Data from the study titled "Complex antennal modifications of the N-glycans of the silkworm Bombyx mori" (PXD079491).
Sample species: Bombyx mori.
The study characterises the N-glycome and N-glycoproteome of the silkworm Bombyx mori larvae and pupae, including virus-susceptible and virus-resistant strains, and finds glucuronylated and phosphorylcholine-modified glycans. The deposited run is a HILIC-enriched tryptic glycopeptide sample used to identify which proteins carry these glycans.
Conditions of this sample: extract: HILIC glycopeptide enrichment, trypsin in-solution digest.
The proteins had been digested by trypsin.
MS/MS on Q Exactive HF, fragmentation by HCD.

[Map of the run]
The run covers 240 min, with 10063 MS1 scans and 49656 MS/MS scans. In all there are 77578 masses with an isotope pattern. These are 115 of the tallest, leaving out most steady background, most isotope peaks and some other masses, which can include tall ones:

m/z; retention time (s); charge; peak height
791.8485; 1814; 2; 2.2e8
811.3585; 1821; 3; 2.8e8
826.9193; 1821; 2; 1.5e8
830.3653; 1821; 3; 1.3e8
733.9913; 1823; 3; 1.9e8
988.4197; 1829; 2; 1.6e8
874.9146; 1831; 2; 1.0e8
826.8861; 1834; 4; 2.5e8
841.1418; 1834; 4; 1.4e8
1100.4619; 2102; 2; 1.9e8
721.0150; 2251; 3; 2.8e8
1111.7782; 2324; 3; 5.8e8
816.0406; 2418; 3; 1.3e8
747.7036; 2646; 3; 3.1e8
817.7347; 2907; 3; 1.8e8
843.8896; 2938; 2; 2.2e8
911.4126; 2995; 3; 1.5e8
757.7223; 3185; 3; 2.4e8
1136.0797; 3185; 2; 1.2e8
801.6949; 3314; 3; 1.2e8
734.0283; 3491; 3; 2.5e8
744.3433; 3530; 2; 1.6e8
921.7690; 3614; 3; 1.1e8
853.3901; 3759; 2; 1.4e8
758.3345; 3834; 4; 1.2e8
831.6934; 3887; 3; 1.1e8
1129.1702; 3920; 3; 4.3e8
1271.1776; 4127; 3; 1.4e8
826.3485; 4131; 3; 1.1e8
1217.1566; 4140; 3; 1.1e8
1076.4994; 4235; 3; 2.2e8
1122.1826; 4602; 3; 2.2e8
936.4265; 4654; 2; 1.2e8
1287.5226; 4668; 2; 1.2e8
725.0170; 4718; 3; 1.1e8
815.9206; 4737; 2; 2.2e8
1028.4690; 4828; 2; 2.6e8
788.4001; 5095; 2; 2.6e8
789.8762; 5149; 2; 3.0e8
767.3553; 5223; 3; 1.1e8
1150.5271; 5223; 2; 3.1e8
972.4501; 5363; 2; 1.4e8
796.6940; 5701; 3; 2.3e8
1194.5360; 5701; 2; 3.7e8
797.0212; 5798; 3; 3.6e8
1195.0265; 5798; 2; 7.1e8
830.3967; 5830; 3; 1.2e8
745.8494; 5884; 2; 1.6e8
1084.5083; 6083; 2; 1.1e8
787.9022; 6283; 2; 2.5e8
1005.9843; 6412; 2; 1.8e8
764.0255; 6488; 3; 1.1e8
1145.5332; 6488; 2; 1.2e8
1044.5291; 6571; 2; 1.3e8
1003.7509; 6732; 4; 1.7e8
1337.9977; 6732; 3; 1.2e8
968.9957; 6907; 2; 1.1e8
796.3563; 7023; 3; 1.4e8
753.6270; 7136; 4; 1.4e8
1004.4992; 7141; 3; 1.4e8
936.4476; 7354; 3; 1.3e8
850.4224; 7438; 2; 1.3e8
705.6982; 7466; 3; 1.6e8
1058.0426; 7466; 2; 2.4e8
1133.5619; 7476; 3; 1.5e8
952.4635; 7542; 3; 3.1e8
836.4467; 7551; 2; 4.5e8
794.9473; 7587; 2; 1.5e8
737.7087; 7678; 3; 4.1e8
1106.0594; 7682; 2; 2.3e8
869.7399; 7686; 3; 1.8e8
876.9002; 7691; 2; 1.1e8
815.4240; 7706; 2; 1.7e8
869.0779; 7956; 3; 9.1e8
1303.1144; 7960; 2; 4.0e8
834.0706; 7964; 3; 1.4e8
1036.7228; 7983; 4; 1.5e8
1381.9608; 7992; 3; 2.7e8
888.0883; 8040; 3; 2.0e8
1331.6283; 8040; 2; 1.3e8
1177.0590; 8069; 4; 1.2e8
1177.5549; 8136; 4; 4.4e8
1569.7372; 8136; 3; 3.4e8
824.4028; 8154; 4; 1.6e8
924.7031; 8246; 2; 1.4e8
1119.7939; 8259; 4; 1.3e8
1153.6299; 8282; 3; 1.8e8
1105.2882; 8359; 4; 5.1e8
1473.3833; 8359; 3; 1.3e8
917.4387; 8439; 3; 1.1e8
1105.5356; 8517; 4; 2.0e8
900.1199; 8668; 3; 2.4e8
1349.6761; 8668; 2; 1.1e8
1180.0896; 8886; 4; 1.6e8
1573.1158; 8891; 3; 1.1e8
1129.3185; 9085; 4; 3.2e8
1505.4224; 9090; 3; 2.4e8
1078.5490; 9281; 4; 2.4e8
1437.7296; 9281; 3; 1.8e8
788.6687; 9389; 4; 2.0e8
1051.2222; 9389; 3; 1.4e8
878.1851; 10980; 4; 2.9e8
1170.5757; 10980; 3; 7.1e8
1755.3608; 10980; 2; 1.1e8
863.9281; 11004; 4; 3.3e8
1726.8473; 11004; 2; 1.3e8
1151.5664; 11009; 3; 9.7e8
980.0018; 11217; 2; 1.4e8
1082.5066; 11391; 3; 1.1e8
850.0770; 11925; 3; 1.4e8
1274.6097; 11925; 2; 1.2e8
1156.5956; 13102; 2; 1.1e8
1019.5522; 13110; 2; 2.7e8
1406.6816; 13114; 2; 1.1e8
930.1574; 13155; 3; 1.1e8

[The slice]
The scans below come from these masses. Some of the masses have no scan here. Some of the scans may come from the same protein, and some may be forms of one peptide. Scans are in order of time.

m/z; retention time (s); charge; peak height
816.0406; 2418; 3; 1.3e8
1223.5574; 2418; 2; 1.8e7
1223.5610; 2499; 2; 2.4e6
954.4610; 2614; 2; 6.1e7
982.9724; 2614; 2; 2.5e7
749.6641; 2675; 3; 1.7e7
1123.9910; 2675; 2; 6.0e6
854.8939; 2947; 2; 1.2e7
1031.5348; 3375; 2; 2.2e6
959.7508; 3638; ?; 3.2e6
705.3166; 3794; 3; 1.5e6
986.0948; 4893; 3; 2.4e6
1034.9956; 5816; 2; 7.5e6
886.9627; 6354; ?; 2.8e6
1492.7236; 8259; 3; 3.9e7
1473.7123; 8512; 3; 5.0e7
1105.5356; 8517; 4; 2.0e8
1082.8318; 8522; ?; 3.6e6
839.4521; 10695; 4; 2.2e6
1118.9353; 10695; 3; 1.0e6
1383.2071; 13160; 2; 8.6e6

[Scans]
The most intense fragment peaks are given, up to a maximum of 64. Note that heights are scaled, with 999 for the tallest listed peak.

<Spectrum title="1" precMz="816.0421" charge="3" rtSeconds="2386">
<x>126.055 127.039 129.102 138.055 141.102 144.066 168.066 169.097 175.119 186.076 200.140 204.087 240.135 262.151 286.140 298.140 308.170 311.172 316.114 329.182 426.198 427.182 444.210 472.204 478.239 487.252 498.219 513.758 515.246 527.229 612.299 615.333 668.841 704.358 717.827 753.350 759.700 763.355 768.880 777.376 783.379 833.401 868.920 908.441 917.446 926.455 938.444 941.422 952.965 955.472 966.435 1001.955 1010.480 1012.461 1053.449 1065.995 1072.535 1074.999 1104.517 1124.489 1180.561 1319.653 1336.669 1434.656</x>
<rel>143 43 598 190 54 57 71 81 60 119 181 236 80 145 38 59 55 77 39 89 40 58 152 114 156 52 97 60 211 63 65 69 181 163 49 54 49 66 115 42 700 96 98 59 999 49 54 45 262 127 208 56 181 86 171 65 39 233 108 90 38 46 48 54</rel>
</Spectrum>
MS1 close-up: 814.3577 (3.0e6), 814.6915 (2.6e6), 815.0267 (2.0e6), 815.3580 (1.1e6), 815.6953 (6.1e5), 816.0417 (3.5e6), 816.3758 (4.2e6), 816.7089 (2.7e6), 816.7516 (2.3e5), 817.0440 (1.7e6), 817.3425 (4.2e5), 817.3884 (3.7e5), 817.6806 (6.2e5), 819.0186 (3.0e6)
Best hit: AKEDAPAEEAPAAAAPAGDRQS(ph)SR
Estimated confidence: fairly high
Alternative assignments: AKEDAPAEEAPAAAAPAGDRQSS(ph)R (very low)
The fragments leave the site open.
Source protein: Myosin regulatory light chain 2 (Q1HPS0)
Fragment ions, taking the likeliest candidate: {"141.102": "internal-AP-CO", "169.097": "internal-AP", "175.119": "y1+", "200.140": "b2+", "240.135": "internal-APA", "262.151": "y2+", "298.140": "b6-NH3++", "308.170": "y5-H3PO4++", "311.172": "b3-H2O+", "316.114": "internal-EDA", "329.182": "b3+", "426.198": "b4-H2O+", "427.182": "b4-NH3+", "444.210": "b4+", "478.239": "y9-H3PO4++", "487.252": "a5+", "498.219": "b5-NH3+", "513.758": "y10-H3PO4++", "515.246": "b5+", "527.229": "y9++", "612.299": "b6+", "615.333": "y5-H3PO4+", "668.841": "y14-H3PO4++", "704.358": "y15-H3PO4++", "717.827": "y14++", "753.350": "y15++", "768.880": "y16-H3PO4++", "783.379": "parent-H3PO4+++", "833.401": "y17-H3PO4++", "868.920": "y18-H3PO4++", "917.446": "y19-H3PO4++", "941.422": "b9+", "952.965": "y20-H3PO4++", "955.472": "y9-H3PO4+", "966.435": "y19++", "1001.955": "y20++", "1010.480": "y21-H3PO4++", "1012.461": "b10+", "1053.449": "y9+", "1074.999": "y22-H3PO4++", "1124.489": "y10+", "1180.561": "b12+", "1336.669": "y14-H3PO4+", "1434.656": "y14+"}

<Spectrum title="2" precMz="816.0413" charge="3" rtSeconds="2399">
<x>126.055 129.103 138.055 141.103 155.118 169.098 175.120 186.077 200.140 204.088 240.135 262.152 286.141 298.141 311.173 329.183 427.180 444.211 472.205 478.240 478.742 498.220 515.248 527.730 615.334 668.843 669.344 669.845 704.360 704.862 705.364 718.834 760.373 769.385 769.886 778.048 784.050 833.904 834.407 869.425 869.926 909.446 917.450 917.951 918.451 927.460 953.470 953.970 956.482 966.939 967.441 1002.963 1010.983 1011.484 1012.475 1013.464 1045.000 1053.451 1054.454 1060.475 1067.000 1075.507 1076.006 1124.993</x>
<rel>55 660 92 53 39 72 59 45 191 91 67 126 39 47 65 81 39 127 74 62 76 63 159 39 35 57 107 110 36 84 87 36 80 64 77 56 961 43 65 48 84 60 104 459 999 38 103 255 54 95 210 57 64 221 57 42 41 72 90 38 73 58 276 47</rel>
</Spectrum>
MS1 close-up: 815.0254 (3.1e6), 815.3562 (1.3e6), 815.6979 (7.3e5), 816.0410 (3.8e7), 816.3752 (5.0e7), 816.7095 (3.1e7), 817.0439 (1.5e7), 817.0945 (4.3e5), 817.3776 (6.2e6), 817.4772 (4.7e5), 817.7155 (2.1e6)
The same precursor as scan 1 and at about the same time. Recurring here: scan 1's b2+, b3+, b4+, b5+, y1+, y2+ and y9+.
Best hit: AKEDAPAEEAPAAAAPAGDRQS(ph)SR
Estimated confidence: medium
Alternative assignments: AKEDAPAEEAPAAAAPAGDRQSS(ph)R (very low)
The fragments leave the site open.
Source protein: Myosin regulatory light chain 2 (Q1HPS0)
Fragment ions, taking the likeliest candidate: {"175.120": "y1+", "200.140": "b2+", "262.152": "y2+", "298.141": "b6-NH3++", "311.173": "b3-H2O+", "329.183": "b3+", "427.180": "b4-NH3+", "444.211": "b4+", "478.240": "y9-H3PO4++", "498.220": "b5-NH3+", "515.248": "b5+", "615.334": "y5-H3PO4+", "668.843": "y14-H3PO4++", "704.360": "y15-H3PO4++", "917.450": "y19-H3PO4++", "1053.451": "y9+", "1054.454": "y9+ M+1"}

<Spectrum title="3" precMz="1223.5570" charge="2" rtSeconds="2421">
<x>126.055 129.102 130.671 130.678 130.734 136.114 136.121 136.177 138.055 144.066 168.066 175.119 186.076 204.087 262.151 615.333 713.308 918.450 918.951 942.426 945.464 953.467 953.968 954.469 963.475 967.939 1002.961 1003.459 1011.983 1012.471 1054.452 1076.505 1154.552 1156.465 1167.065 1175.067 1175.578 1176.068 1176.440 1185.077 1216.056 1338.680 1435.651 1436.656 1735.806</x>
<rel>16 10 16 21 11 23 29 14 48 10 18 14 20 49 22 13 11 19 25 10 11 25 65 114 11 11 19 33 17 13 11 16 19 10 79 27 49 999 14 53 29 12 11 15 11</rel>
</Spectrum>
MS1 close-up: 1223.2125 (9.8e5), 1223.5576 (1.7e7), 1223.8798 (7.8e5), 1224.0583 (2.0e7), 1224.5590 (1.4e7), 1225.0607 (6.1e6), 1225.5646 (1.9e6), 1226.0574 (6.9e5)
The same neutral mass as scan 1, in a different charge state. The peaks in common include that scan's b10+, y1+ and y2+.
Best hit: AKEDAPAEEAPAAAAPAGDRQS(ph)SR
Estimated confidence: low
Alternative assignments: AKEDAPAEEAPAAAAPAGDRQSS(ph)R (very low)
The fragments leave the site open.
Source protein: Myosin regulatory light chain 2 (Q1HPS0), if the peptide is right
Fragment ions, taking the likeliest candidate: {"175.119": "y1+", "262.151": "y2+", "615.333": "y5-H3PO4+", "713.308": "y5+", "945.464": "b20++", "1012.471": "b10+"}

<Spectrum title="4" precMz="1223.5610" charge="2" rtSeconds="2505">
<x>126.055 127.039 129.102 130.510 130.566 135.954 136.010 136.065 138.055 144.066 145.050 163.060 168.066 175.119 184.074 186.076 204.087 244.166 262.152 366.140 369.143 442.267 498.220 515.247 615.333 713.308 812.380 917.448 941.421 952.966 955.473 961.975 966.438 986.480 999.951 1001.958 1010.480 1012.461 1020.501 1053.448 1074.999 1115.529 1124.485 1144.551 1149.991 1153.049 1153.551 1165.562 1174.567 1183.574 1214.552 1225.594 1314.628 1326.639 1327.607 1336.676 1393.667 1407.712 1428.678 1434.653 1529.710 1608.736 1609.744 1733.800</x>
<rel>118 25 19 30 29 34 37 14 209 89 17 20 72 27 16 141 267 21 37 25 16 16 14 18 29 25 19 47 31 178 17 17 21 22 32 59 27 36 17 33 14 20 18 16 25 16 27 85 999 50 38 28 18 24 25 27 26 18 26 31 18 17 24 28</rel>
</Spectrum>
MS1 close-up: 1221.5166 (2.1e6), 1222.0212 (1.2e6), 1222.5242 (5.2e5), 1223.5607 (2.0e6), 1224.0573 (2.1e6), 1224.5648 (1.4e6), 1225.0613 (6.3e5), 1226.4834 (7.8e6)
The same neutral mass as scan 1, at another charge, but 2 min later. The peaks in common include scan 1's b10+, y1+, y2+, y9+, y10+, y14+, y19++ and y20++.
Best hit: AKEDAPAEEAPAAAAPAGDRQS(ph)SR
Estimated confidence: fairly high
Alternative assignments: AKEDAPAEEAPAAAAPAGDRQSS(ph)R (very low)
The fragments leave the site open.
Source protein: Myosin regulatory light chain 2 (Q1HPS0)
Fragment ions, taking the likeliest candidate: {"175.119": "y1+", "262.152": "y2+", "498.220": "b5-NH3+", "515.247": "b5+", "615.333": "y5-H3PO4+", "713.308": "y5+", "812.380": "b8+", "917.448": "y19-H3PO4++", "941.421": "b9+", "952.966": "y20-H3PO4++", "955.473": "y9-H3PO4+", "966.438": "y19++", "1001.958": "y20++", "1010.480": "y21-H3PO4++", "1012.461": "b10+", "1053.448": "y9+", "1074.999": "y22-H3PO4++", "1124.485": "y10+", "1174.567": "parent-H3PO4++", "1214.552": "parent-H2O++", "1336.676": "y14-H3PO4+", "1393.667": "b15+", "1407.712": "y15-H3PO4+", "1434.653": "y14+", "1733.800": "b19+"}

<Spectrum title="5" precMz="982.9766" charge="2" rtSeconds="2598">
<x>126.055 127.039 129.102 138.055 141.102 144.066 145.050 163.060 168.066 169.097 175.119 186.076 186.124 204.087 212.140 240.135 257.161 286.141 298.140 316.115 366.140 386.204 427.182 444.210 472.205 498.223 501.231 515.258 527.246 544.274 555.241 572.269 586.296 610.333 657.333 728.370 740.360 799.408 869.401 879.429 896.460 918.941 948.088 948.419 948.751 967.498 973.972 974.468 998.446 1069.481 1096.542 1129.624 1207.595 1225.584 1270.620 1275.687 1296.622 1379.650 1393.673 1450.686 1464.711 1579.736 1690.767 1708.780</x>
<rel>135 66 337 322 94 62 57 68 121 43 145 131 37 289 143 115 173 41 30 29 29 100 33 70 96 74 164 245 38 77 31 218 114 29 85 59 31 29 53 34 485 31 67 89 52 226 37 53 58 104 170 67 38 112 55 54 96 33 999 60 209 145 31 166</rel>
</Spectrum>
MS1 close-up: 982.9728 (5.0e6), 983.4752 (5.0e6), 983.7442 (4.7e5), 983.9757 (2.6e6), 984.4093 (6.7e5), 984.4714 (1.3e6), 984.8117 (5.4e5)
Best hit: (cam)-AKEDAPAEEAPAAAAPAGDR
Estimated confidence: fairly high
Source protein: Myosin regulatory light chain 2 (Q1HPS0)
Fragment ions: {"141.102": "internal-AP-CO", "169.097": "internal-AP", "175.119": "y1+", "240.135": "b2-NH3+", "257.161": "b2+", "298.140": "internal-PAE", "316.115": "internal-EDA", "386.204": "b3+", "427.182": "internal-PAEE", "444.210": "internal-KEDA", "498.223": "internal-PAEEA", "501.231": "b4+", "515.258": "y5+", "544.274": "a5+", "555.241": "b5-NH3+", "572.269": "b5+", "586.296": "y6+", "657.333": "y7+", "728.370": "y8+", "740.360": "b7+", "799.408": "y9+", "869.401": "b8+", "879.429": "y10-NH3+", "896.460": "y10+", "918.941": "y19++", "967.498": "y11+", "973.972": "parent-H2O++", "974.468": "parent-H2O++ M+1", "998.446": "b9+", "1069.481": "b10+", "1096.542": "y12+", "1225.584": "y13+", "1296.622": "y14+", "1379.650": "b14+", "1393.673": "y15+", "1450.686": "b15+", "1464.711": "y16+", "1579.736": "y17+", "1690.767": "y18-H2O+", "1708.780": "y18+"}

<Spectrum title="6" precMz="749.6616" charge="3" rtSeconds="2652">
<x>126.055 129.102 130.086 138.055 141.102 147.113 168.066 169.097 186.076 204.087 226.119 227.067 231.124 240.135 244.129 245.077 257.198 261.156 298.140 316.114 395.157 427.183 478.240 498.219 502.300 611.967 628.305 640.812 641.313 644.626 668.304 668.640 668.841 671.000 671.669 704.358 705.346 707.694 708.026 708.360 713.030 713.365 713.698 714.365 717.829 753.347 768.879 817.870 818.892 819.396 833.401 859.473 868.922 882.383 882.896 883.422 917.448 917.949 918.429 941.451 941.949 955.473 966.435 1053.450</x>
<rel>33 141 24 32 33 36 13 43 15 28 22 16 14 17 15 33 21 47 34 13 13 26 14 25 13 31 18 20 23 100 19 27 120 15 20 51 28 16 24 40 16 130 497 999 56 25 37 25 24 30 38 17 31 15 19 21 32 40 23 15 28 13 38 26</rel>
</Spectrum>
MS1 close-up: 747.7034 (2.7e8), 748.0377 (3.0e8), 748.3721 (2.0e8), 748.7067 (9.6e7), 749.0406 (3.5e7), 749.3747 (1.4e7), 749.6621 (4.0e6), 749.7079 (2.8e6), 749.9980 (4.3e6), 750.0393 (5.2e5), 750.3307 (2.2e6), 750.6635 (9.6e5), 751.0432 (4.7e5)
Best hit: EDAPAEEAPAAAAPAGDRQSS(ph)R
Estimated confidence: low
Alternative assignments: EDAPAEEAPAAAAPAGDRQS(ph)SR (low)
The fragments leave the site open.
Source protein: Myosin regulatory light chain 2 (Q1HPS0)
Fragment ions, taking the likeliest candidate: {"227.067": "b2-H2O+", "245.077": "b2+", "316.114": "b3+", "395.157": "b4-H2O+", "478.240": "y9-H3PO4++", "644.626": "y19+++", "668.304": "y20+++", "668.640": "y20+++ M+1", "668.841": "y14-H3PO4++", "704.358": "y15-H3PO4++", "717.829": "y14++", "753.347": "y15++", "768.879": "y16-H3PO4++", "817.870": "y16++", "833.401": "y17-H3PO4++", "868.922": "y18-H3PO4++", "882.383": "y17++", "917.448": "y19-H3PO4++", "917.949": "y19-H3PO4++ M+1", "955.473": "y9-H3PO4+", "966.435": "y19++", "1053.450": "y9+"}

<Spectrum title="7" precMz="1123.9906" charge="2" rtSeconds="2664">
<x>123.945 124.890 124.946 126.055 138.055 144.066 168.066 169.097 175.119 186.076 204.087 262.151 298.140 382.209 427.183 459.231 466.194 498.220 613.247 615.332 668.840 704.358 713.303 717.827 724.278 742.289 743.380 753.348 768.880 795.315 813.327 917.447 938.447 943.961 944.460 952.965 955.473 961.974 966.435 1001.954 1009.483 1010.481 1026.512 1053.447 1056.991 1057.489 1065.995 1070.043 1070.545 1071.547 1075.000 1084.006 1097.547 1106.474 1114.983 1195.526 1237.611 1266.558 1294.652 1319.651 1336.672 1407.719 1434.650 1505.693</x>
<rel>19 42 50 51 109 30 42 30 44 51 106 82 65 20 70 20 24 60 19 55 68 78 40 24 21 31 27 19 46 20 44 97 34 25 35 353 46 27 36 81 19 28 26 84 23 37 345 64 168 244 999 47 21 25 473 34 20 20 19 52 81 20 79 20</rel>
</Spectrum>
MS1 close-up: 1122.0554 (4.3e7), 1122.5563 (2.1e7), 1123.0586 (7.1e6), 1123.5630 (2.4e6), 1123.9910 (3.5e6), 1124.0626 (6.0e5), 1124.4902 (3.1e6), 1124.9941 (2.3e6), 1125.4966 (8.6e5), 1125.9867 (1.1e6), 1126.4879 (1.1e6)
Relative to scan 1, the neutral mass is about 199.14 Da lighter. Recurring here: scan 1's y1+, y2+, y9+, y14+, y14++, y15++, y19++ and y20++. Shifted by that mass: that scan's b9+ to 742.289 (b7+ here), b10+ to 813.327 (b8+ here).
Best hit: EDAPAEEAPAAAAPAGDRQS(ph)SR
Estimated confidence: fairly high
Alternative assignments: EDAPAEEAPAAAAPAGDRQSS(ph)R (very low)
The fragments leave the site open.
Source protein: Myosin regulatory light chain 2 (Q1HPS0)
Fragment ions, taking the likeliest candidate: {"169.097": "internal-AP", "175.119": "y1+", "262.151": "y2+", "298.140": "internal-PAE", "382.209": "internal-PAAAA", "427.183": "internal-PAEE", "459.231": "y4-H3PO4+", "466.194": "b5-H2O+", "498.220": "internal-PAEEA", "613.247": "b6+", "615.332": "y5-H3PO4+", "668.840": "y14-H3PO4++", "704.358": "y15-H3PO4++", "713.303": "y5+", "717.827": "y14++", "724.278": "b7-H2O+", "742.289": "b7+", "753.348": "y15++", "768.880": "y16-H3PO4++", "795.315": "b8-H2O+", "813.327": "b8+", "917.447": "y19-H3PO4++", "952.965": "y20-H3PO4++", "955.473": "y9-H3PO4+", "966.435": "y19++", "1001.954": "y20++", "1010.481": "y21-H3PO4++", "1026.512": "y10-H3PO4+", "1053.447": "y9+", "1075.000": "parent-H3PO4++", "1097.547": "y11-H3PO4+", "1106.474": "y10-H2O+", "1114.983": "parent-H2O++", "1195.526": "y11+", "1266.558": "y12+", "1336.672": "y14-H3PO4+", "1407.719": "y15-H3PO4+", "1434.650": "y14+", "1505.693": "y15+"}

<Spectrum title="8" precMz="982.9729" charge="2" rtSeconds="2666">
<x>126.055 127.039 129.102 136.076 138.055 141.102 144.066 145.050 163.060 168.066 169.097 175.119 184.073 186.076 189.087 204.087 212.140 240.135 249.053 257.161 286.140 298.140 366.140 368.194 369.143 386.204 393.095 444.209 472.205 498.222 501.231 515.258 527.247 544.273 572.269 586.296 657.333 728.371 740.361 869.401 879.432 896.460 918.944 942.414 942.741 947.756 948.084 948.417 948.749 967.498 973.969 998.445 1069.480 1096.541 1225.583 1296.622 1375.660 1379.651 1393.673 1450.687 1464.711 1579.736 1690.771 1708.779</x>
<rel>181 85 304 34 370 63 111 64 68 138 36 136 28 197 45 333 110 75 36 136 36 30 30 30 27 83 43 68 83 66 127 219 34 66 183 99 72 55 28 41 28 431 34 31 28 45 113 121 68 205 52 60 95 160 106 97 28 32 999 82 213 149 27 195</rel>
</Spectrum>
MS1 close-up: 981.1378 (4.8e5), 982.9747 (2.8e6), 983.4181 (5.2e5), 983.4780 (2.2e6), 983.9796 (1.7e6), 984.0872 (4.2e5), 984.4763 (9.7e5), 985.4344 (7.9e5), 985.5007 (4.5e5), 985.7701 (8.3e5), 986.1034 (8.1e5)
Same precursor as scan 5. The peaks in common include that scan's y12+, y13+, y14+, y15+, y16+, y17+, y18+ and y19++.
Best hit: (cam)-AKEDAPAEEAPAAAAPAGDR
Estimated confidence: medium
Source protein: Myosin regulatory light chain 2 (Q1HPS0), if the peptide is right
Fragment ions: {"141.102": "internal-AP-CO", "169.097": "internal-AP", "175.119": "y1+", "240.135": "b2-NH3+", "257.161": "b2+", "298.140": "internal-PAE", "368.194": "b3-H2O+", "386.204": "b3+", "444.209": "internal-KEDA", "498.222": "internal-PAEEA", "501.231": "b4+", "515.258": "y5+", "544.273": "a5+", "572.269": "b5+", "586.296": "y6+", "657.333": "y7+", "728.371": "y8+", "740.361": "b7+", "869.401": "b8+", "879.432": "y10-NH3+", "896.460": "y10+", "918.944": "y19++", "967.498": "y11+", "973.969": "parent-H2O++", "998.445": "b9+", "1069.480": "b10+", "1096.541": "y12+", "1225.583": "y13+", "1296.622": "y14+", "1375.660": "y15-H2O+", "1379.651": "b14+", "1393.673": "y15+", "1450.687": "b15+", "1464.711": "y16+", "1579.736": "y17+", "1690.771": "y18-H2O+", "1708.779": "y18+"}

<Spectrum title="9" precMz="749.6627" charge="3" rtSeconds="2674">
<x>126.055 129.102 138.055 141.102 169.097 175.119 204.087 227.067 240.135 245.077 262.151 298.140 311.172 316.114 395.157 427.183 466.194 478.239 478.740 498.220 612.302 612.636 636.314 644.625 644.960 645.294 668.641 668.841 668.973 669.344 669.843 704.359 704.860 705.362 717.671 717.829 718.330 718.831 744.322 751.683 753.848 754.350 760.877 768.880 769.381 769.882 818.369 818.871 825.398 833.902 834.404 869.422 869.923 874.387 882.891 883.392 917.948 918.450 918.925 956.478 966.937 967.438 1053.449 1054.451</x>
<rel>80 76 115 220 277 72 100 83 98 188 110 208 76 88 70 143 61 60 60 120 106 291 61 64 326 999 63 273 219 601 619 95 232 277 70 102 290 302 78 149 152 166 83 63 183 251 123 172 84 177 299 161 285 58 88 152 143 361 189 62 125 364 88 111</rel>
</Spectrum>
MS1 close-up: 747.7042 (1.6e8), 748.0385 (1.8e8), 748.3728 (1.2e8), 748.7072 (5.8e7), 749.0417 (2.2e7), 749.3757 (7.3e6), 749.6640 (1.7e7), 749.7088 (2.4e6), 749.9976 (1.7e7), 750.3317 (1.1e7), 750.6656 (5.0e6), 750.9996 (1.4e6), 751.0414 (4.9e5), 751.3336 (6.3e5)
The same neutral mass as scan 7, at another charge and at about the same time. Shared peaks include that scan's y1+, y2+, y9+ and y14++.
Best hit: EDAPAEEAPAAAAPAGDRQS(ph)SR
Estimated confidence: medium
Alternative assignments: EDAPAEEAPAAAAPAGDRQSS(ph)R (very low)
The fragments leave the site open.
Source protein: Myosin regulatory light chain 2 (Q1HPS0), if the peptide is right
Fragment ions, taking the likeliest candidate: {"175.119": "y1+", "227.067": "b2-H2O+", "245.077": "b2+", "262.151": "y2+", "316.114": "b3+", "395.157": "b4-H2O+", "466.194": "b5-H2O+", "478.239": "y9-H3PO4++", "478.740": "y9-H3PO4++ M+1", "644.625": "y19+++", "668.841": "y14-H3PO4++", "704.359": "y15-H3PO4++", "717.829": "y14++", "768.880": "y16-H3PO4++", "1053.449": "y9+", "1054.451": "y9+ M+1"}

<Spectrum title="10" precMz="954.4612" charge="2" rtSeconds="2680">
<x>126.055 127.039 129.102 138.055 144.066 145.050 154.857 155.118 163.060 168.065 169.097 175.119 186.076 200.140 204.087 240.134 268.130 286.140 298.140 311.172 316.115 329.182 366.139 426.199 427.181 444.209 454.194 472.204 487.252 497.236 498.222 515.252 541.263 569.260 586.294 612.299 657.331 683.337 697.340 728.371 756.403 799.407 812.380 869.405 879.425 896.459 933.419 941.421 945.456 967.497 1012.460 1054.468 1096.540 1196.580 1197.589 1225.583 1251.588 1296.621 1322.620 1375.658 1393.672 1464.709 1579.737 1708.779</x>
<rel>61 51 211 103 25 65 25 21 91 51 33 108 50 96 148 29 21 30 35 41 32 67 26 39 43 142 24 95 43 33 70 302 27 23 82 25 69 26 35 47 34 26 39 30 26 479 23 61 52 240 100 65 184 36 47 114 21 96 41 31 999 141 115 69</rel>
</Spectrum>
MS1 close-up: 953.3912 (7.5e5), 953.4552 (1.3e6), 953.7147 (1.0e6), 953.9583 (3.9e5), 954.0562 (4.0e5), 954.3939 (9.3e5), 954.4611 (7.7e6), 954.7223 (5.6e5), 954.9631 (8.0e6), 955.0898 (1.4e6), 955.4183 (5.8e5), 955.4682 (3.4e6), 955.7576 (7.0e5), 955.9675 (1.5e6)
Relative to scan 5, the neutral mass is about 57.03 Da lighter. Shared peaks include that scan's y10+, y11+, y12+, y13+, y14+, y16+, y17+ and y18+. Moved by the same mass: scan 5's b3+ to 329.182, b4+ to 444.209, b7+ to 683.337, b8+ to 812.380, b9+ to 941.421.
Best hit: AKEDAPAEEAPAAAAPAGDR
Estimated confidence: high
Source protein: Myosin regulatory light chain 2 (Q1HPS0)
Fragment ions: {"169.097": "internal-AP", "175.119": "y1+", "200.140": "b2+", "240.134": "internal-APA", "298.140": "internal-PAE", "311.172": "b3-H2O+", "316.115": "internal-EDA", "329.182": "b3+", "426.199": "b4-H2O+", "427.181": "b4-NH3+", "444.209": "b4+", "487.252": "a5+", "497.236": "b5-H2O+", "498.222": "b5-NH3+", "515.252": "b5+", "586.294": "y6+", "612.299": "b6+", "657.331": "y7+", "683.337": "b7+", "697.340": "b15++", "728.371": "y8+", "799.407": "y9+", "812.380": "b8+", "879.425": "y10-NH3+", "896.459": "y10+", "941.421": "b9+", "945.456": "parent-H2O++", "967.497": "y11+", "1012.460": "b10+", "1096.540": "y12+", "1225.583": "y13+", "1251.588": "b13+", "1296.621": "y14+", "1322.620": "b14+", "1375.658": "b15-H2O+", "1393.672": "b15+", "1464.709": "y16+", "1579.737": "y17+", "1708.779": "y18+"}

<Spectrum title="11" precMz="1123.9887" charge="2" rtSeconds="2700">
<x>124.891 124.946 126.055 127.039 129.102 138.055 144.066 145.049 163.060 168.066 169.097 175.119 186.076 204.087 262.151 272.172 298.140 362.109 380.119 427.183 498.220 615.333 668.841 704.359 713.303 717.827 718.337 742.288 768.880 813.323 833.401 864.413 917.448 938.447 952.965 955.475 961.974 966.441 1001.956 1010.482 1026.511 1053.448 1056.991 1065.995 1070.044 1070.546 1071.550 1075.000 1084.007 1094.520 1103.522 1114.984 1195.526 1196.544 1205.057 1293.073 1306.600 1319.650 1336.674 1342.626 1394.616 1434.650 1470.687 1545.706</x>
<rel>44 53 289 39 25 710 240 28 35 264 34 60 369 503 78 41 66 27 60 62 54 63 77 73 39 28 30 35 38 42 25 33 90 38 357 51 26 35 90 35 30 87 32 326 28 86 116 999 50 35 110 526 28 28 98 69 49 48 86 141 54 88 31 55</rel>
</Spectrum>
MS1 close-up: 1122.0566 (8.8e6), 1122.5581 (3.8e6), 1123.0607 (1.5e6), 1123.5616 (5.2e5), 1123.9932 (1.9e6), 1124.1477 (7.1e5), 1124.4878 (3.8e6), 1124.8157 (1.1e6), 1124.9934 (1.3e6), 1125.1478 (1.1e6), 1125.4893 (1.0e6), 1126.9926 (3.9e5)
Same precursor as scan 7. Recurring here: that scan's y2+, y5+, y9+, y11+, y14+, y14++, y19++ and y20++.
Best hit: EDAPAEEAPAAAAPAGDRQS(ph)SR
Estimated confidence: fairly high
Alternative assignments: EDAPAEEAPAAAAPAGDRQSS(ph)R (very low)
The fragments leave the site open.
Source protein: Myosin regulatory light chain 2 (Q1HPS0)
Fragment ions, taking the likeliest candidate: {"169.097": "internal-AP", "175.119": "y1+", "262.151": "y2+", "298.140": "internal-PAE", "427.183": "internal-PAEE", "498.220": "internal-PAEEA", "615.333": "y5-H3PO4+", "668.841": "y14-H3PO4++", "704.359": "y15-H3PO4++", "713.303": "y5+", "717.827": "y14++", "742.288": "b7+", "768.880": "y16-H3PO4++", "813.323": "b8+", "833.401": "y17-H3PO4++", "917.448": "y19-H3PO4++", "952.965": "y20-H3PO4++", "955.475": "y9-H3PO4+", "966.441": "y19++", "1001.956": "y20++", "1010.482": "y21-H3PO4++", "1026.511": "y10-H3PO4+", "1053.448": "y9+", "1075.000": "parent-H3PO4++", "1114.984": "parent-H2O++", "1195.526": "y11+", "1336.674": "y14-H3PO4+", "1434.650": "y14+"}

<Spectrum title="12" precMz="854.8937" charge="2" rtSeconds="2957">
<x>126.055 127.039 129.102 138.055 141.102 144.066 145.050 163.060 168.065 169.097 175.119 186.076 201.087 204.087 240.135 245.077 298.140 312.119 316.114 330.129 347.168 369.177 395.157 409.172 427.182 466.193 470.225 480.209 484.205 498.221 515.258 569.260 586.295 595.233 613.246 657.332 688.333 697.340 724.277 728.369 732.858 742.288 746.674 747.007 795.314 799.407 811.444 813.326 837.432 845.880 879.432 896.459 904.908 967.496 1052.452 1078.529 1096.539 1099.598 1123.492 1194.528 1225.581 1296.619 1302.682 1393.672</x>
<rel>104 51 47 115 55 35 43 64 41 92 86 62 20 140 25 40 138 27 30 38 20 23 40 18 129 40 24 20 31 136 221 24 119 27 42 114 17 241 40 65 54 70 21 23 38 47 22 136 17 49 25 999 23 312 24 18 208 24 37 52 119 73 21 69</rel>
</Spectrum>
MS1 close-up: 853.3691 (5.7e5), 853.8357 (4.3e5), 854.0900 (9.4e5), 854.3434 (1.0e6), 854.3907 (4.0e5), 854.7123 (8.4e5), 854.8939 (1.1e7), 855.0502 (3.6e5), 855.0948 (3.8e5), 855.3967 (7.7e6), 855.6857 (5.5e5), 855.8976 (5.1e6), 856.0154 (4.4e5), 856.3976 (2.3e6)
Against scan 10, this peptide measures about 199.13 Da lighter. Shared peaks include that scan's y7+, y8+, y9+, y10+, y11+, y12+, y13+ and y14+. Shifted by that mass: scan 10's b4+ to 245.077 (b2+ here), b5+ to 316.114 (b3+ here), b7+ to 484.205 (b5+ here), b8+ to 613.246 (b6+ here), b9+ to 742.288 (b7+ here).
Best hit: EDAPAEEAPAAAAPAGDR
Estimated confidence: high
Source protein: Myosin regulatory light chain 2 (Q1HPS0)
Fragment ions: {"141.102": "internal-AP-CO", "169.097": "internal-AP", "175.119": "y1+", "201.087": "internal-AE", "240.135": "internal-APA", "245.077": "b2+", "298.140": "internal-PAE", "312.119": "internal-AEE-H2O", "316.114": "b3+", "330.129": "internal-AEE", "347.168": "y3+", "369.177": "internal-APAE", "395.157": "b4-H2O+", "427.182": "internal-PAEE", "466.193": "b5-H2O+", "484.205": "b5+", "498.221": "internal-PAEEA", "515.258": "y5+", "586.295": "y6+", "595.233": "b6-H2O+", "613.246": "b6+", "657.332": "y7+", "688.333": "y15-H2O++", "697.340": "y15++", "724.277": "b7-H2O+", "728.369": "y8+", "732.858": "y16++", "742.288": "b7+", "795.314": "b8-H2O+", "799.407": "y9+", "813.326": "b8+", "845.880": "parent-H2O++", "879.432": "y10-NH3+", "896.459": "y10+", "967.496": "y11+", "1052.452": "b11+", "1078.529": "y12-H2O+", "1096.539": "y12+", "1123.492": "b12+", "1194.528": "b13+", "1225.581": "y13+", "1296.619": "y14+", "1393.672": "y15+"}

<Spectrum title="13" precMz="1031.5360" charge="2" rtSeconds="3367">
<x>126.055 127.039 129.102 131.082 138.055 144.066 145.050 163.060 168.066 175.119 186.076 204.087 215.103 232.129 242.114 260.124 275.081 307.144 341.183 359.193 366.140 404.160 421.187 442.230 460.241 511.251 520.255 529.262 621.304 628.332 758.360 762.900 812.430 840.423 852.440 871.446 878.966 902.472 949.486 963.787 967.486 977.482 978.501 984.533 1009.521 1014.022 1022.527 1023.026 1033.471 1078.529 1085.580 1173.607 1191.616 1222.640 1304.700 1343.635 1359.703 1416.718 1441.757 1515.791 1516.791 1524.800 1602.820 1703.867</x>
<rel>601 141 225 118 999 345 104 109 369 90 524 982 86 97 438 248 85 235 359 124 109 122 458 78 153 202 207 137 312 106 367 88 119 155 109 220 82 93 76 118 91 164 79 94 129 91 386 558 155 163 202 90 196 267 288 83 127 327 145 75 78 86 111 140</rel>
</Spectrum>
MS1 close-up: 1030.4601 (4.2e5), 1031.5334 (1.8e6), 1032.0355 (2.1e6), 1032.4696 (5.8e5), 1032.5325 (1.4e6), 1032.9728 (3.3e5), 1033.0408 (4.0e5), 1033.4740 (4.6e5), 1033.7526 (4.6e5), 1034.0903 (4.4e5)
Best hit: EEELKEIIATARDM(ox)ELR
Estimated confidence: low
Source protein: MAGUK p55 subfamily member 5 (A0A8R2M3H4), if the peptide is right
Fragment ions: {"175.119": "y1+", "758.360": "b6+", "871.446": "b7+", "902.472": "y15++", "967.486": "b8-NH3+", "984.533": "b8+", "1022.527": "parent-H2O++", "1023.026": "parent-NH3++", "1078.529": "y9+", "1173.607": "y10-H2O+", "1191.616": "y10+", "1304.700": "y11+", "1416.718": "y12-NH3+"}

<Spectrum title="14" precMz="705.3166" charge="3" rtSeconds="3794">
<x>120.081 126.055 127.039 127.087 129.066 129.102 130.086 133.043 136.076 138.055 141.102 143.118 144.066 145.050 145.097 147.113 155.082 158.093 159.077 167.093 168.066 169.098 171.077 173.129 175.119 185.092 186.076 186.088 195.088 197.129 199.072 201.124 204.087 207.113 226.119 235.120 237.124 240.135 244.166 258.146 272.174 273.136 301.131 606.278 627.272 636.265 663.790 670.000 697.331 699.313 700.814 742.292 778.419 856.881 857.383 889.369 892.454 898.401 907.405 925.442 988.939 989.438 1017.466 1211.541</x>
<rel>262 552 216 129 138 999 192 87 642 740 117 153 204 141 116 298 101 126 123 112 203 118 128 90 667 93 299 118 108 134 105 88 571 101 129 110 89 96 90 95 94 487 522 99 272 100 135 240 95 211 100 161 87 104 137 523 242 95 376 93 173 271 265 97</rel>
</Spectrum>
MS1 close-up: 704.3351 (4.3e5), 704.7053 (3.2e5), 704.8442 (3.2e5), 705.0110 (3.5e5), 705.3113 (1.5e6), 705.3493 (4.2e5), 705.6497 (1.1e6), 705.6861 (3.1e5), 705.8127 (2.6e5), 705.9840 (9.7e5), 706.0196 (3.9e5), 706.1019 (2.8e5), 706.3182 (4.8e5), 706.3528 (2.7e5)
Best hit: HYTGTLDDGHKFDSSYDR
Estimated confidence: high
Source protein: peptidylprolyl isomerase (A0A8R2MB84)
Fragment ions: {"120.081": "immonium F", "136.076": "immonium Y", "158.093": "y1-NH3+", "175.119": "y1+", "273.136": "a2+", "301.131": "b2+", "606.278": "y10++", "627.272": "y5+", "663.790": "y11++", "699.313": "parent-H2O+++", "856.881": "y15++", "857.383": "y15++ M+1", "889.369": "y7+", "898.401": "y16-H2O++", "907.405": "y16++", "988.939": "y17++", "989.438": "y17++ M+1", "1017.466": "y8+", "1211.541": "y10+"}

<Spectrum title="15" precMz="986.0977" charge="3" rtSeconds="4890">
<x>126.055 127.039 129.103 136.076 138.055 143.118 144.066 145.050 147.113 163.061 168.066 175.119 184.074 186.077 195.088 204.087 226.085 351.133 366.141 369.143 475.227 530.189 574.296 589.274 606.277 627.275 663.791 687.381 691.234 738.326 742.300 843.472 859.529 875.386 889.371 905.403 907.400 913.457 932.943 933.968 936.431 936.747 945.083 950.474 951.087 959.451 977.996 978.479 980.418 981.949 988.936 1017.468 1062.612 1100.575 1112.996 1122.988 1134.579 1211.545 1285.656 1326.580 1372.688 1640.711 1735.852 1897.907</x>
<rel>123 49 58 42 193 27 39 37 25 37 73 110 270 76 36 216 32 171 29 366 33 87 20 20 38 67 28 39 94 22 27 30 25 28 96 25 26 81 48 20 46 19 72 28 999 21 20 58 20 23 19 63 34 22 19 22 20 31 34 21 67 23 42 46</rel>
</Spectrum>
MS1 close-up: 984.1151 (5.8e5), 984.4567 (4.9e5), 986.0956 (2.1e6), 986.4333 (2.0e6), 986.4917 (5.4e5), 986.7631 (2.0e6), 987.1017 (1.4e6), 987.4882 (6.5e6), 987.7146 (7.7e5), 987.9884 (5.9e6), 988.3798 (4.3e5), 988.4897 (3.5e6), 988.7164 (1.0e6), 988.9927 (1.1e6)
Best hit: (cam)-HGDMLTMHYTGTLDDGHKFDSSYDR
Estimated confidence: low
Alternative assignments: H(cam)GDMLTMHYTGTLDDGHKFDSSYDR (very low); HGDM(cam)LTMHYTGTLDDGHKFDSSYDR (very low)
The fragments leave the site open.
Source protein: peptidylprolyl isomerase (A0A8R2MB84), if the peptide is right
Fragment ions, taking the likeliest candidate: {"136.076": "immonium Y", "175.119": "y1+", "184.074": "b3++", "195.088": "b1+", "606.277": "y10++", "627.275": "y5+", "663.791": "y11++", "742.300": "y6+", "889.371": "y7+", "907.400": "y16++", "980.418": "b8+", "988.936": "y17++", "1017.468": "y8+", "1122.988": "y19++", "1211.545": "y10+", "1326.580": "y11+"}

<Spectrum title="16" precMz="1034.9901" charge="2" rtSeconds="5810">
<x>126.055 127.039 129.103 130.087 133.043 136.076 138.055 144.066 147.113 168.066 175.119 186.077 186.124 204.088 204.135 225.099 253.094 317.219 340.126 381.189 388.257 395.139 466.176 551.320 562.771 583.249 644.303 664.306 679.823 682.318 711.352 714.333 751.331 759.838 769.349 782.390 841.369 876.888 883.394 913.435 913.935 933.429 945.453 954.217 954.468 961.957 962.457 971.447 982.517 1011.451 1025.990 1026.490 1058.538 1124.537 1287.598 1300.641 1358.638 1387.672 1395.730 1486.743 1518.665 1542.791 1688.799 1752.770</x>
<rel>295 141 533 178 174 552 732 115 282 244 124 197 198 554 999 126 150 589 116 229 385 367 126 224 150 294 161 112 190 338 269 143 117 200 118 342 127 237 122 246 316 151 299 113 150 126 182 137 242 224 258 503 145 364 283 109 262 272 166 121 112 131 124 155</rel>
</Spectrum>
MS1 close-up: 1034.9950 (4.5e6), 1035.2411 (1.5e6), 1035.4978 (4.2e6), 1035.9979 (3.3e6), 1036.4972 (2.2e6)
Best hit: KDHSDVSNQLYAC(cam)YAIGK
Estimated confidence: high
Source protein: Vacuolar proton pump subunit B (B3VBE3)
Fragment ions: {"129.103": "y1-H2O+", "130.087": "y1-NH3+", "133.043": "immonium C(cam)", "136.076": "immonium Y", "147.113": "y1+", "186.124": "y2-H2O+", "204.135": "y2+", "225.099": "internal-HS", "253.094": "internal-DH", "317.219": "y3+", "340.126": "internal-DHS", "381.189": "b3+", "388.257": "y4+", "395.139": "internal-YAC(cam)", "466.176": "internal-AC(cam)YA", "551.320": "y5+", "562.771": "b10++", "583.249": "b5+", "644.303": "b11++", "664.306": "b6-H2O+", "679.823": "b12++", "682.318": "b6+", "711.352": "y6+", "759.838": "b13++", "769.349": "b7+", "782.390": "y7+", "841.369": "b14++", "876.888": "b15++", "883.394": "b8+", "913.435": "y16++", "913.935": "y16++ M+1", "933.429": "b16++", "945.453": "y8+", "1011.451": "b9+", "1025.990": "parent-H2O++", "1026.490": "parent-NH3++", "1058.538": "y9+", "1124.537": "b10+", "1287.598": "b11+", "1300.641": "y11+", "1358.638": "b12+", "1387.672": "y12+", "1486.743": "y13+", "1518.665": "b13+", "1688.799": "y15+", "1752.770": "b15+"}

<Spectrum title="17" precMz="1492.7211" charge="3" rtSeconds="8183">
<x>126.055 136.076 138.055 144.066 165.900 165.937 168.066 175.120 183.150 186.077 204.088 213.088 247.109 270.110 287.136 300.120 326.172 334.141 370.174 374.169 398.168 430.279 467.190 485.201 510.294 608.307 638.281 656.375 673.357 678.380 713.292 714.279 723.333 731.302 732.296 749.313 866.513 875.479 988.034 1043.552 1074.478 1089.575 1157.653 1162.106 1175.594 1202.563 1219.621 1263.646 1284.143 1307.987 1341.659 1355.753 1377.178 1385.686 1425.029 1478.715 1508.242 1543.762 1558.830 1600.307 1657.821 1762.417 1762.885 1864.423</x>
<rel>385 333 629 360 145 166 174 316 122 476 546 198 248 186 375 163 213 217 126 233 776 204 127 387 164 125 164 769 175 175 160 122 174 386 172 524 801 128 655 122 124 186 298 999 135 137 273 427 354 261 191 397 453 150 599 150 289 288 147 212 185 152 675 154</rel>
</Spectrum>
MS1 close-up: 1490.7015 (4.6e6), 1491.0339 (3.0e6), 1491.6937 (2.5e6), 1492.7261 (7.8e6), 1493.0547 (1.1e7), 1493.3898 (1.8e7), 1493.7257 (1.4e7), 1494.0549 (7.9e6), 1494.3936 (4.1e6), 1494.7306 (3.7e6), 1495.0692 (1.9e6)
Best hit: not identified

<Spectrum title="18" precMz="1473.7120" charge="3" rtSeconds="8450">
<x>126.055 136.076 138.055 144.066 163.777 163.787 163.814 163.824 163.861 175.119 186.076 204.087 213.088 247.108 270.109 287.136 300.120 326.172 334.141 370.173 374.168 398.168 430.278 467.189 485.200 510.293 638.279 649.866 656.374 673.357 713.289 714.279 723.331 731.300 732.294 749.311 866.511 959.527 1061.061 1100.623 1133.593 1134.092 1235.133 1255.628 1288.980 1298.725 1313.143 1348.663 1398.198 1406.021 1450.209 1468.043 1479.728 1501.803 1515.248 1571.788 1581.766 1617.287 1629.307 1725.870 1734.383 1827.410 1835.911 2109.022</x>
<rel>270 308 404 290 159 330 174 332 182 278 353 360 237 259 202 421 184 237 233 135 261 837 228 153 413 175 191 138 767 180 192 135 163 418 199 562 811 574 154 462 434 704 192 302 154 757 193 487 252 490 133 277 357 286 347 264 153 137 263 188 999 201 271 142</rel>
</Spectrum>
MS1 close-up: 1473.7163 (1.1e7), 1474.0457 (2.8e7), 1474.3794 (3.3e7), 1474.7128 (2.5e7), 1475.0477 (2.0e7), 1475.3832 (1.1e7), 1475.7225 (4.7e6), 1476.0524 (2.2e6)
Best hit: YSFSVYDESTVIEVEPDSEVQPHLPSPTSPSEEAEIVIGR
Estimated confidence: low
Source protein: PDZ domain-containing protein (A0A8R2C9J3), if the peptide is right
Fragment ions: {"136.076": "immonium Y", "175.119": "y1+", "370.173": "a3+", "398.168": "b3+", "467.189": "b4-H2O+", "485.200": "b4+", "1450.209": "y27++", "1571.788": "y15+"}

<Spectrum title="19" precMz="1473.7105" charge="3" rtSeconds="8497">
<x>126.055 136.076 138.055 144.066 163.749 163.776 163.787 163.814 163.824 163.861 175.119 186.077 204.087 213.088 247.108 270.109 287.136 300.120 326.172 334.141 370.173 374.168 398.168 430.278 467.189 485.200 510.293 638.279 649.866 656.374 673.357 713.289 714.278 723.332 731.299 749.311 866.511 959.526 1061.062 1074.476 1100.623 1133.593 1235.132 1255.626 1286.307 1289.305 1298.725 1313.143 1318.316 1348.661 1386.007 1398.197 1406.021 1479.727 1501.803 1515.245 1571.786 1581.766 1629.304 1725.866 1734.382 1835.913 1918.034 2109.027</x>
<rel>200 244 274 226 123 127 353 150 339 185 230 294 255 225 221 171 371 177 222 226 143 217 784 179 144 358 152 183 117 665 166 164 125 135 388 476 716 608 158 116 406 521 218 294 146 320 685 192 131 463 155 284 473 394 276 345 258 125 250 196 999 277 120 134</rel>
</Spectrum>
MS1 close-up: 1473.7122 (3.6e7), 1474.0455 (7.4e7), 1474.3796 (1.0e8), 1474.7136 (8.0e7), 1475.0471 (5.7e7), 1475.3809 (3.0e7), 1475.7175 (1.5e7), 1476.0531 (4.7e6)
Best hit: YSFSVYDESTVIEVEPDSEVQPHLPSPTSPSEEAEIVIGR
Estimated confidence: low
Source protein: PDZ domain-containing protein (A0A8R2C9J3), if the peptide is right
Fragment ions: {"136.076": "immonium Y", "175.119": "y1+", "370.173": "a3+", "398.168": "b3+", "467.189": "b4-H2O+", "485.200": "b4+", "1571.786": "y15+"}

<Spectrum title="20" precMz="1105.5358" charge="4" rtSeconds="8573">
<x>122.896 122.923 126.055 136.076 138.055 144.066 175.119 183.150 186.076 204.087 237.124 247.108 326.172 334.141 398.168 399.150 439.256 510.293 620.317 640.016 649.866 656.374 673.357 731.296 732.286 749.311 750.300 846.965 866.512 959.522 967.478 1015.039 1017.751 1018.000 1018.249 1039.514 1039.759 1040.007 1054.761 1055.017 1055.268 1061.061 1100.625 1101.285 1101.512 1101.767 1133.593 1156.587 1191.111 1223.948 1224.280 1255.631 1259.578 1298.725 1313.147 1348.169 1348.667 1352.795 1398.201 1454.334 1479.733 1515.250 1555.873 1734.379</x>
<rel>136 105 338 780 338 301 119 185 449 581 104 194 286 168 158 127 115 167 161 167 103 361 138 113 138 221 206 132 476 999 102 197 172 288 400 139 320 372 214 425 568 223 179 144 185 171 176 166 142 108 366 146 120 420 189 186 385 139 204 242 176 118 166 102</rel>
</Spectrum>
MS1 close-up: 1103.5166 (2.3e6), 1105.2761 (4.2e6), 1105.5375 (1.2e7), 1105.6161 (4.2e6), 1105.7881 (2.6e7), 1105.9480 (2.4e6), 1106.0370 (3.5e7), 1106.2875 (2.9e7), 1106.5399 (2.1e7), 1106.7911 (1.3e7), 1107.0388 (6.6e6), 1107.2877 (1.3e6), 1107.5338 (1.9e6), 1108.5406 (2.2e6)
Best hit: YSFSVYDESTVIEVEPDSEVQPHLPSPTSPSEEAEIVIGR
Estimated confidence: low
Alternative assignments: TTISEIETEDKQQQTFYNQNFRKPSVHTHDPYLHMR (very low)
Another sequence also explains some of the peaks.
Source protein: PDZ domain-containing protein (A0A8R2C9J3), if the peptide is right
Fragment ions, taking the likeliest candidate: {"136.076": "immonium Y", "175.119": "y1+", "398.168": "b3+", "1101.285": "parent-NH3++++"}

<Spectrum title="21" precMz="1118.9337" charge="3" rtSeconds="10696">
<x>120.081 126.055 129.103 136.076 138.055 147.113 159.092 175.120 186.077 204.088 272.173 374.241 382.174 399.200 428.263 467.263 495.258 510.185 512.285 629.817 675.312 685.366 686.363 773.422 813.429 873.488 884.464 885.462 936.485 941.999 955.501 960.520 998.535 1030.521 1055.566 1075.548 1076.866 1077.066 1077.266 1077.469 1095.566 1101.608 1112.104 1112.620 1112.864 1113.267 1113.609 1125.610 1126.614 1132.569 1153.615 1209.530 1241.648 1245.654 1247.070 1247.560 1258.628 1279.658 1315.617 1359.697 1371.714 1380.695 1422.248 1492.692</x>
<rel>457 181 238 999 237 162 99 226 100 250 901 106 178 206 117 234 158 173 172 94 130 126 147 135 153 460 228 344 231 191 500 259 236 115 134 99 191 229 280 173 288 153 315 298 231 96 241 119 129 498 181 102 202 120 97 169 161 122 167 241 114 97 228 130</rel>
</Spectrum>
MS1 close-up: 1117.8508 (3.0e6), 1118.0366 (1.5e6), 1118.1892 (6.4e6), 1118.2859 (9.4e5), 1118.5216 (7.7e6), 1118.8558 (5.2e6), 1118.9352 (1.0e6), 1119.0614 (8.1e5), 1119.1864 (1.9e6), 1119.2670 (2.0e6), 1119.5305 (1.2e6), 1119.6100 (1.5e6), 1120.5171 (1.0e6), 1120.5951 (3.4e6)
Best hit: GAGNVIPPHATLHFEVELINIGDSPPATNVFK
Estimated confidence: fairly high
Source protein: peptidylprolyl isomerase (A0A8R2MB84)
Fragment ions: {"120.081": "immonium F", "129.103": "y1-H2O+", "147.113": "y1+", "382.174": "b5-NH3+", "399.200": "b5+", "495.258": "b6-NH3+", "512.285": "b6+", "873.488": "y8+", "885.462": "b17++", "941.999": "b18++", "960.520": "y9+", "998.535": "b19++", "1055.566": "b20++", "1075.548": "y10+", "1112.104": "b21++", "1132.569": "y11+", "1241.648": "b24++", "1245.654": "y12+", "1359.697": "y13+", "1422.248": "y26++"}
Likely co-fragmented peptide: FGNEINPDGSYTYFYETNNGIAAQEQGVPR [z=3] - y1+ 175.120, y2+ 272.173, y4+ 428.263, b6+ 675.312, y6+ 685.366, y7+ 813.429, y8+ 884.464, y9+ 955.501, y11+ 1125.610

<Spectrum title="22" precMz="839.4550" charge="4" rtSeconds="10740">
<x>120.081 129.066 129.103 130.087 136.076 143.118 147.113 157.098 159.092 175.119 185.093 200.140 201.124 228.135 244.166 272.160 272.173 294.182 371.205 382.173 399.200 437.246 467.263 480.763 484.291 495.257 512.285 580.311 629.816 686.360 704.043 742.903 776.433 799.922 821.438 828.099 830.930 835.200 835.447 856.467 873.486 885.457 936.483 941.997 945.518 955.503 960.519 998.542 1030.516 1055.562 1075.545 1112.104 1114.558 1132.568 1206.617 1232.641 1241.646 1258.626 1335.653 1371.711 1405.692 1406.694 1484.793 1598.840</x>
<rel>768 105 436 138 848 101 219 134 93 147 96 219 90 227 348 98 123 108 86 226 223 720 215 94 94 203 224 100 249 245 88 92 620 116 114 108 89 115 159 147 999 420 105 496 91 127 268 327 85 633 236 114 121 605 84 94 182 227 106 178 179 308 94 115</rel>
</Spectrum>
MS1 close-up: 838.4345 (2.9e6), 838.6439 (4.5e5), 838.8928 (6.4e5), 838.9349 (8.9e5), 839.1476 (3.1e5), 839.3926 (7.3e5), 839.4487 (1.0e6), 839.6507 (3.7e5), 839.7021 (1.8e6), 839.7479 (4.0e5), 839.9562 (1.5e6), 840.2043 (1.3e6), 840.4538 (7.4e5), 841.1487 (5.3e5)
Same neutral mass as scan 21, in a different charge state. Recurring here: that scan's b20++, b21++, b24++, y1+, y8+, y9+, y10+ and y11+.
Best hit: GAGNVIPPHATLHFEVELINIGDSPPATNVFK
Estimated confidence: fairly high
Source protein: peptidylprolyl isomerase (A0A8R2MB84)
Fragment ions: {"120.081": "immonium F", "129.066": "b2+", "129.103": "y1-H2O+", "130.087": "y1-NH3+", "147.113": "y1+", "157.098": "internal-SP-CO", "185.093": "internal-SP", "200.140": "internal-IN-CO", "228.135": "internal-IN", "294.182": "y2+", "371.205": "a5+", "382.173": "b5-NH3+", "399.200": "b5+", "437.246": "y8++", "480.763": "y9++", "484.291": "a6+", "495.257": "b6-NH3+", "512.285": "b6+", "580.311": "internal-PPATNV", "704.043": "b20+++", "776.433": "y7+", "828.099": "b24+++", "856.467": "y8-NH3+", "873.486": "y8+", "885.457": "b17++", "941.997": "b18++", "960.519": "y9+", "998.542": "b19++", "1055.562": "b20++", "1075.545": "y10+", "1112.104": "b21++", "1114.558": "y11-H2O+", "1132.568": "y11+", "1232.641": "b24-H2O++", "1241.646": "b24++"}

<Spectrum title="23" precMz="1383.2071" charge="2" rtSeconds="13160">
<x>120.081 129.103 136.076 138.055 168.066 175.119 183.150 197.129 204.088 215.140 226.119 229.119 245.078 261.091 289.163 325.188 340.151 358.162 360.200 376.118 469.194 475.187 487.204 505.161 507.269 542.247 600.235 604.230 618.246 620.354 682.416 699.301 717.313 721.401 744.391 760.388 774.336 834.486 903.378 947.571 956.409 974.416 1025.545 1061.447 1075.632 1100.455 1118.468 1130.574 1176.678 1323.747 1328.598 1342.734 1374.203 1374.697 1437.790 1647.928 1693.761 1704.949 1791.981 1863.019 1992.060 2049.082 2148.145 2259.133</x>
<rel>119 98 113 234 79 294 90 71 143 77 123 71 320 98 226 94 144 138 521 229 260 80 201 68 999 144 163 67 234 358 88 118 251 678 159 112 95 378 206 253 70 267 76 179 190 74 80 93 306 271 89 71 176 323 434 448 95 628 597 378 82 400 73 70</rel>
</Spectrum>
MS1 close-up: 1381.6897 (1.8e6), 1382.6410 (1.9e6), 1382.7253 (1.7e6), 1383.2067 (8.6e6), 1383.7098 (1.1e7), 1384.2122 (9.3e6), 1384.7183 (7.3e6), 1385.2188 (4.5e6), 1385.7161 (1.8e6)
Best hit: ELDEMVGEASGPINFTQLLTLFANR
Estimated confidence: high
Source protein: Myosin regulatory light chain 2 (Q1HPS0)
Fragment ions: {"120.081": "immonium F", "175.119": "y1+", "215.140": "a2+", "229.119": "internal-LD", "245.078": "internal-DE", "261.091": "internal-EM", "289.163": "y2+", "325.188": "internal-PIN", "340.151": "b3-H2O+", "358.162": "b3+", "360.200": "y3+", "376.118": "internal-DEM", "469.194": "b4-H2O+", "475.187": "internal-DEMV", "487.204": "b4+", "507.269": "y4+", "600.235": "b5-H2O+", "618.246": "b5+", "620.354": "y5+", "699.301": "b6-H2O+", "717.313": "b6+", "721.401": "y6+", "774.336": "b7+", "834.486": "y7+", "903.378": "b8+", "947.571": "y8+", "956.409": "b9-H2O+", "974.416": "b9+", "1061.447": "b10+", "1075.632": "y9+", "1100.455": "b11-H2O+", "1118.468": "b11+", "1176.678": "y10+", "1323.747": "y11+", "1328.598": "b13+", "1374.203": "parent-H2O++", "1374.697": "parent-NH3++", "1437.790": "y12+", "1647.928": "y14+", "1704.949": "y15+", "1791.981": "y16+", "1863.019": "y17+", "1992.060": "y18+", "2049.082": "y19+", "2148.145": "y20+", "2259.133": "b21+"}

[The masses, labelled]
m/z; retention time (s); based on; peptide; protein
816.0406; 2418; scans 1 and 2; AKEDAPAEEAPAAAAPAGDRQS(ph)SR (site uncertain); Myosin regulatory light chain 2 (Q1HPS0)
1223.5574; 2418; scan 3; AKEDAPAEEAPAAAAPAGDRQS(ph)SR (uncertain); Myosin regulatory light chain 2 (Q1HPS0), if the peptide is right
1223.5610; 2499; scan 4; AKEDAPAEEAPAAAAPAGDRQS(ph)SR (site uncertain); Myosin regulatory light chain 2 (Q1HPS0)
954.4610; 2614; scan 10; AKEDAPAEEAPAAAAPAGDR; Myosin regulatory light chain 2 (Q1HPS0)
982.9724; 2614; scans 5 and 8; (cam)-AKEDAPAEEAPAAAAPAGDR; Myosin regulatory light chain 2 (Q1HPS0)
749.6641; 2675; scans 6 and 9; EDAPAEEAPAAAAPAGDRQS(ph)SR (uncertain); Myosin regulatory light chain 2 (Q1HPS0), if the peptide is right
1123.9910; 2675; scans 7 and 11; EDAPAEEAPAAAAPAGDRQS(ph)SR (site uncertain); Myosin regulatory light chain 2 (Q1HPS0)
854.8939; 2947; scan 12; EDAPAEEAPAAAAPAGDR; Myosin regulatory light chain 2 (Q1HPS0)
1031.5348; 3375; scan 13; EEELKEIIATARDM(ox)ELR (uncertain); MAGUK p55 subfamily member 5 (A0A8R2M3H4), if the peptide is right
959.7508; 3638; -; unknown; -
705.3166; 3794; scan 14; HYTGTLDDGHKFDSSYDR; peptidylprolyl isomerase (A0A8R2MB84)
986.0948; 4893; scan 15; (cam)-HGDMLTMHYTGTLDDGHKFDSSYDR (only a guess); peptidylprolyl isomerase (A0A8R2MB84), if the peptide is right
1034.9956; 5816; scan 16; KDHSDVSNQLYAC(cam)YAIGK; Vacuolar proton pump subunit B (B3VBE3)
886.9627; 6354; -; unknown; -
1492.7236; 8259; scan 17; unknown; -
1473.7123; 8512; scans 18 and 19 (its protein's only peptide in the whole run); YSFSVYDESTVIEVEPDSEVQPHLPSPTSPSEEAEIVIGR (uncertain); PDZ domain-containing protein (A0A8R2C9J3), if the peptide is right (rests on one peptide)
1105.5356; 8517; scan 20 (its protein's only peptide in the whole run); YSFSVYDESTVIEVEPDSEVQPHLPSPTSPSEEAEIVIGR (only a guess); PDZ domain-containing protein (A0A8R2C9J3), if the peptide is right (rests on one peptide)
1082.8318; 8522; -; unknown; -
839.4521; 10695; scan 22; GAGNVIPPHATLHFEVELINIGDSPPATNVFK; peptidylprolyl isomerase (A0A8R2MB84)
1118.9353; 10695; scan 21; GAGNVIPPHATLHFEVELINIGDSPPATNVFK; peptidylprolyl isomerase (A0A8R2MB84)
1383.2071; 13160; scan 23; ELDEMVGEASGPINFTQLLTLFANR; Myosin regulatory light chain 2 (Q1HPS0)

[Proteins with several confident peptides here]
- Scans 1, 2, 4, 5, 6, 7, 10, 11, 12 and 23: 5 peptides of Myosin regulatory light chain 2 (Q1HPS0). These scans cover residues 13-36 and 95-119 of its 201 residues. Scans 3, 8 and 9 may belong here too.
- Scans 14, 21 and 22: 2 peptides of peptidylprolyl isomerase (A0A8R2MB84). These scans cover residues 50-67 and 111-142 of its 238 residues. Scan 15 may belong here too.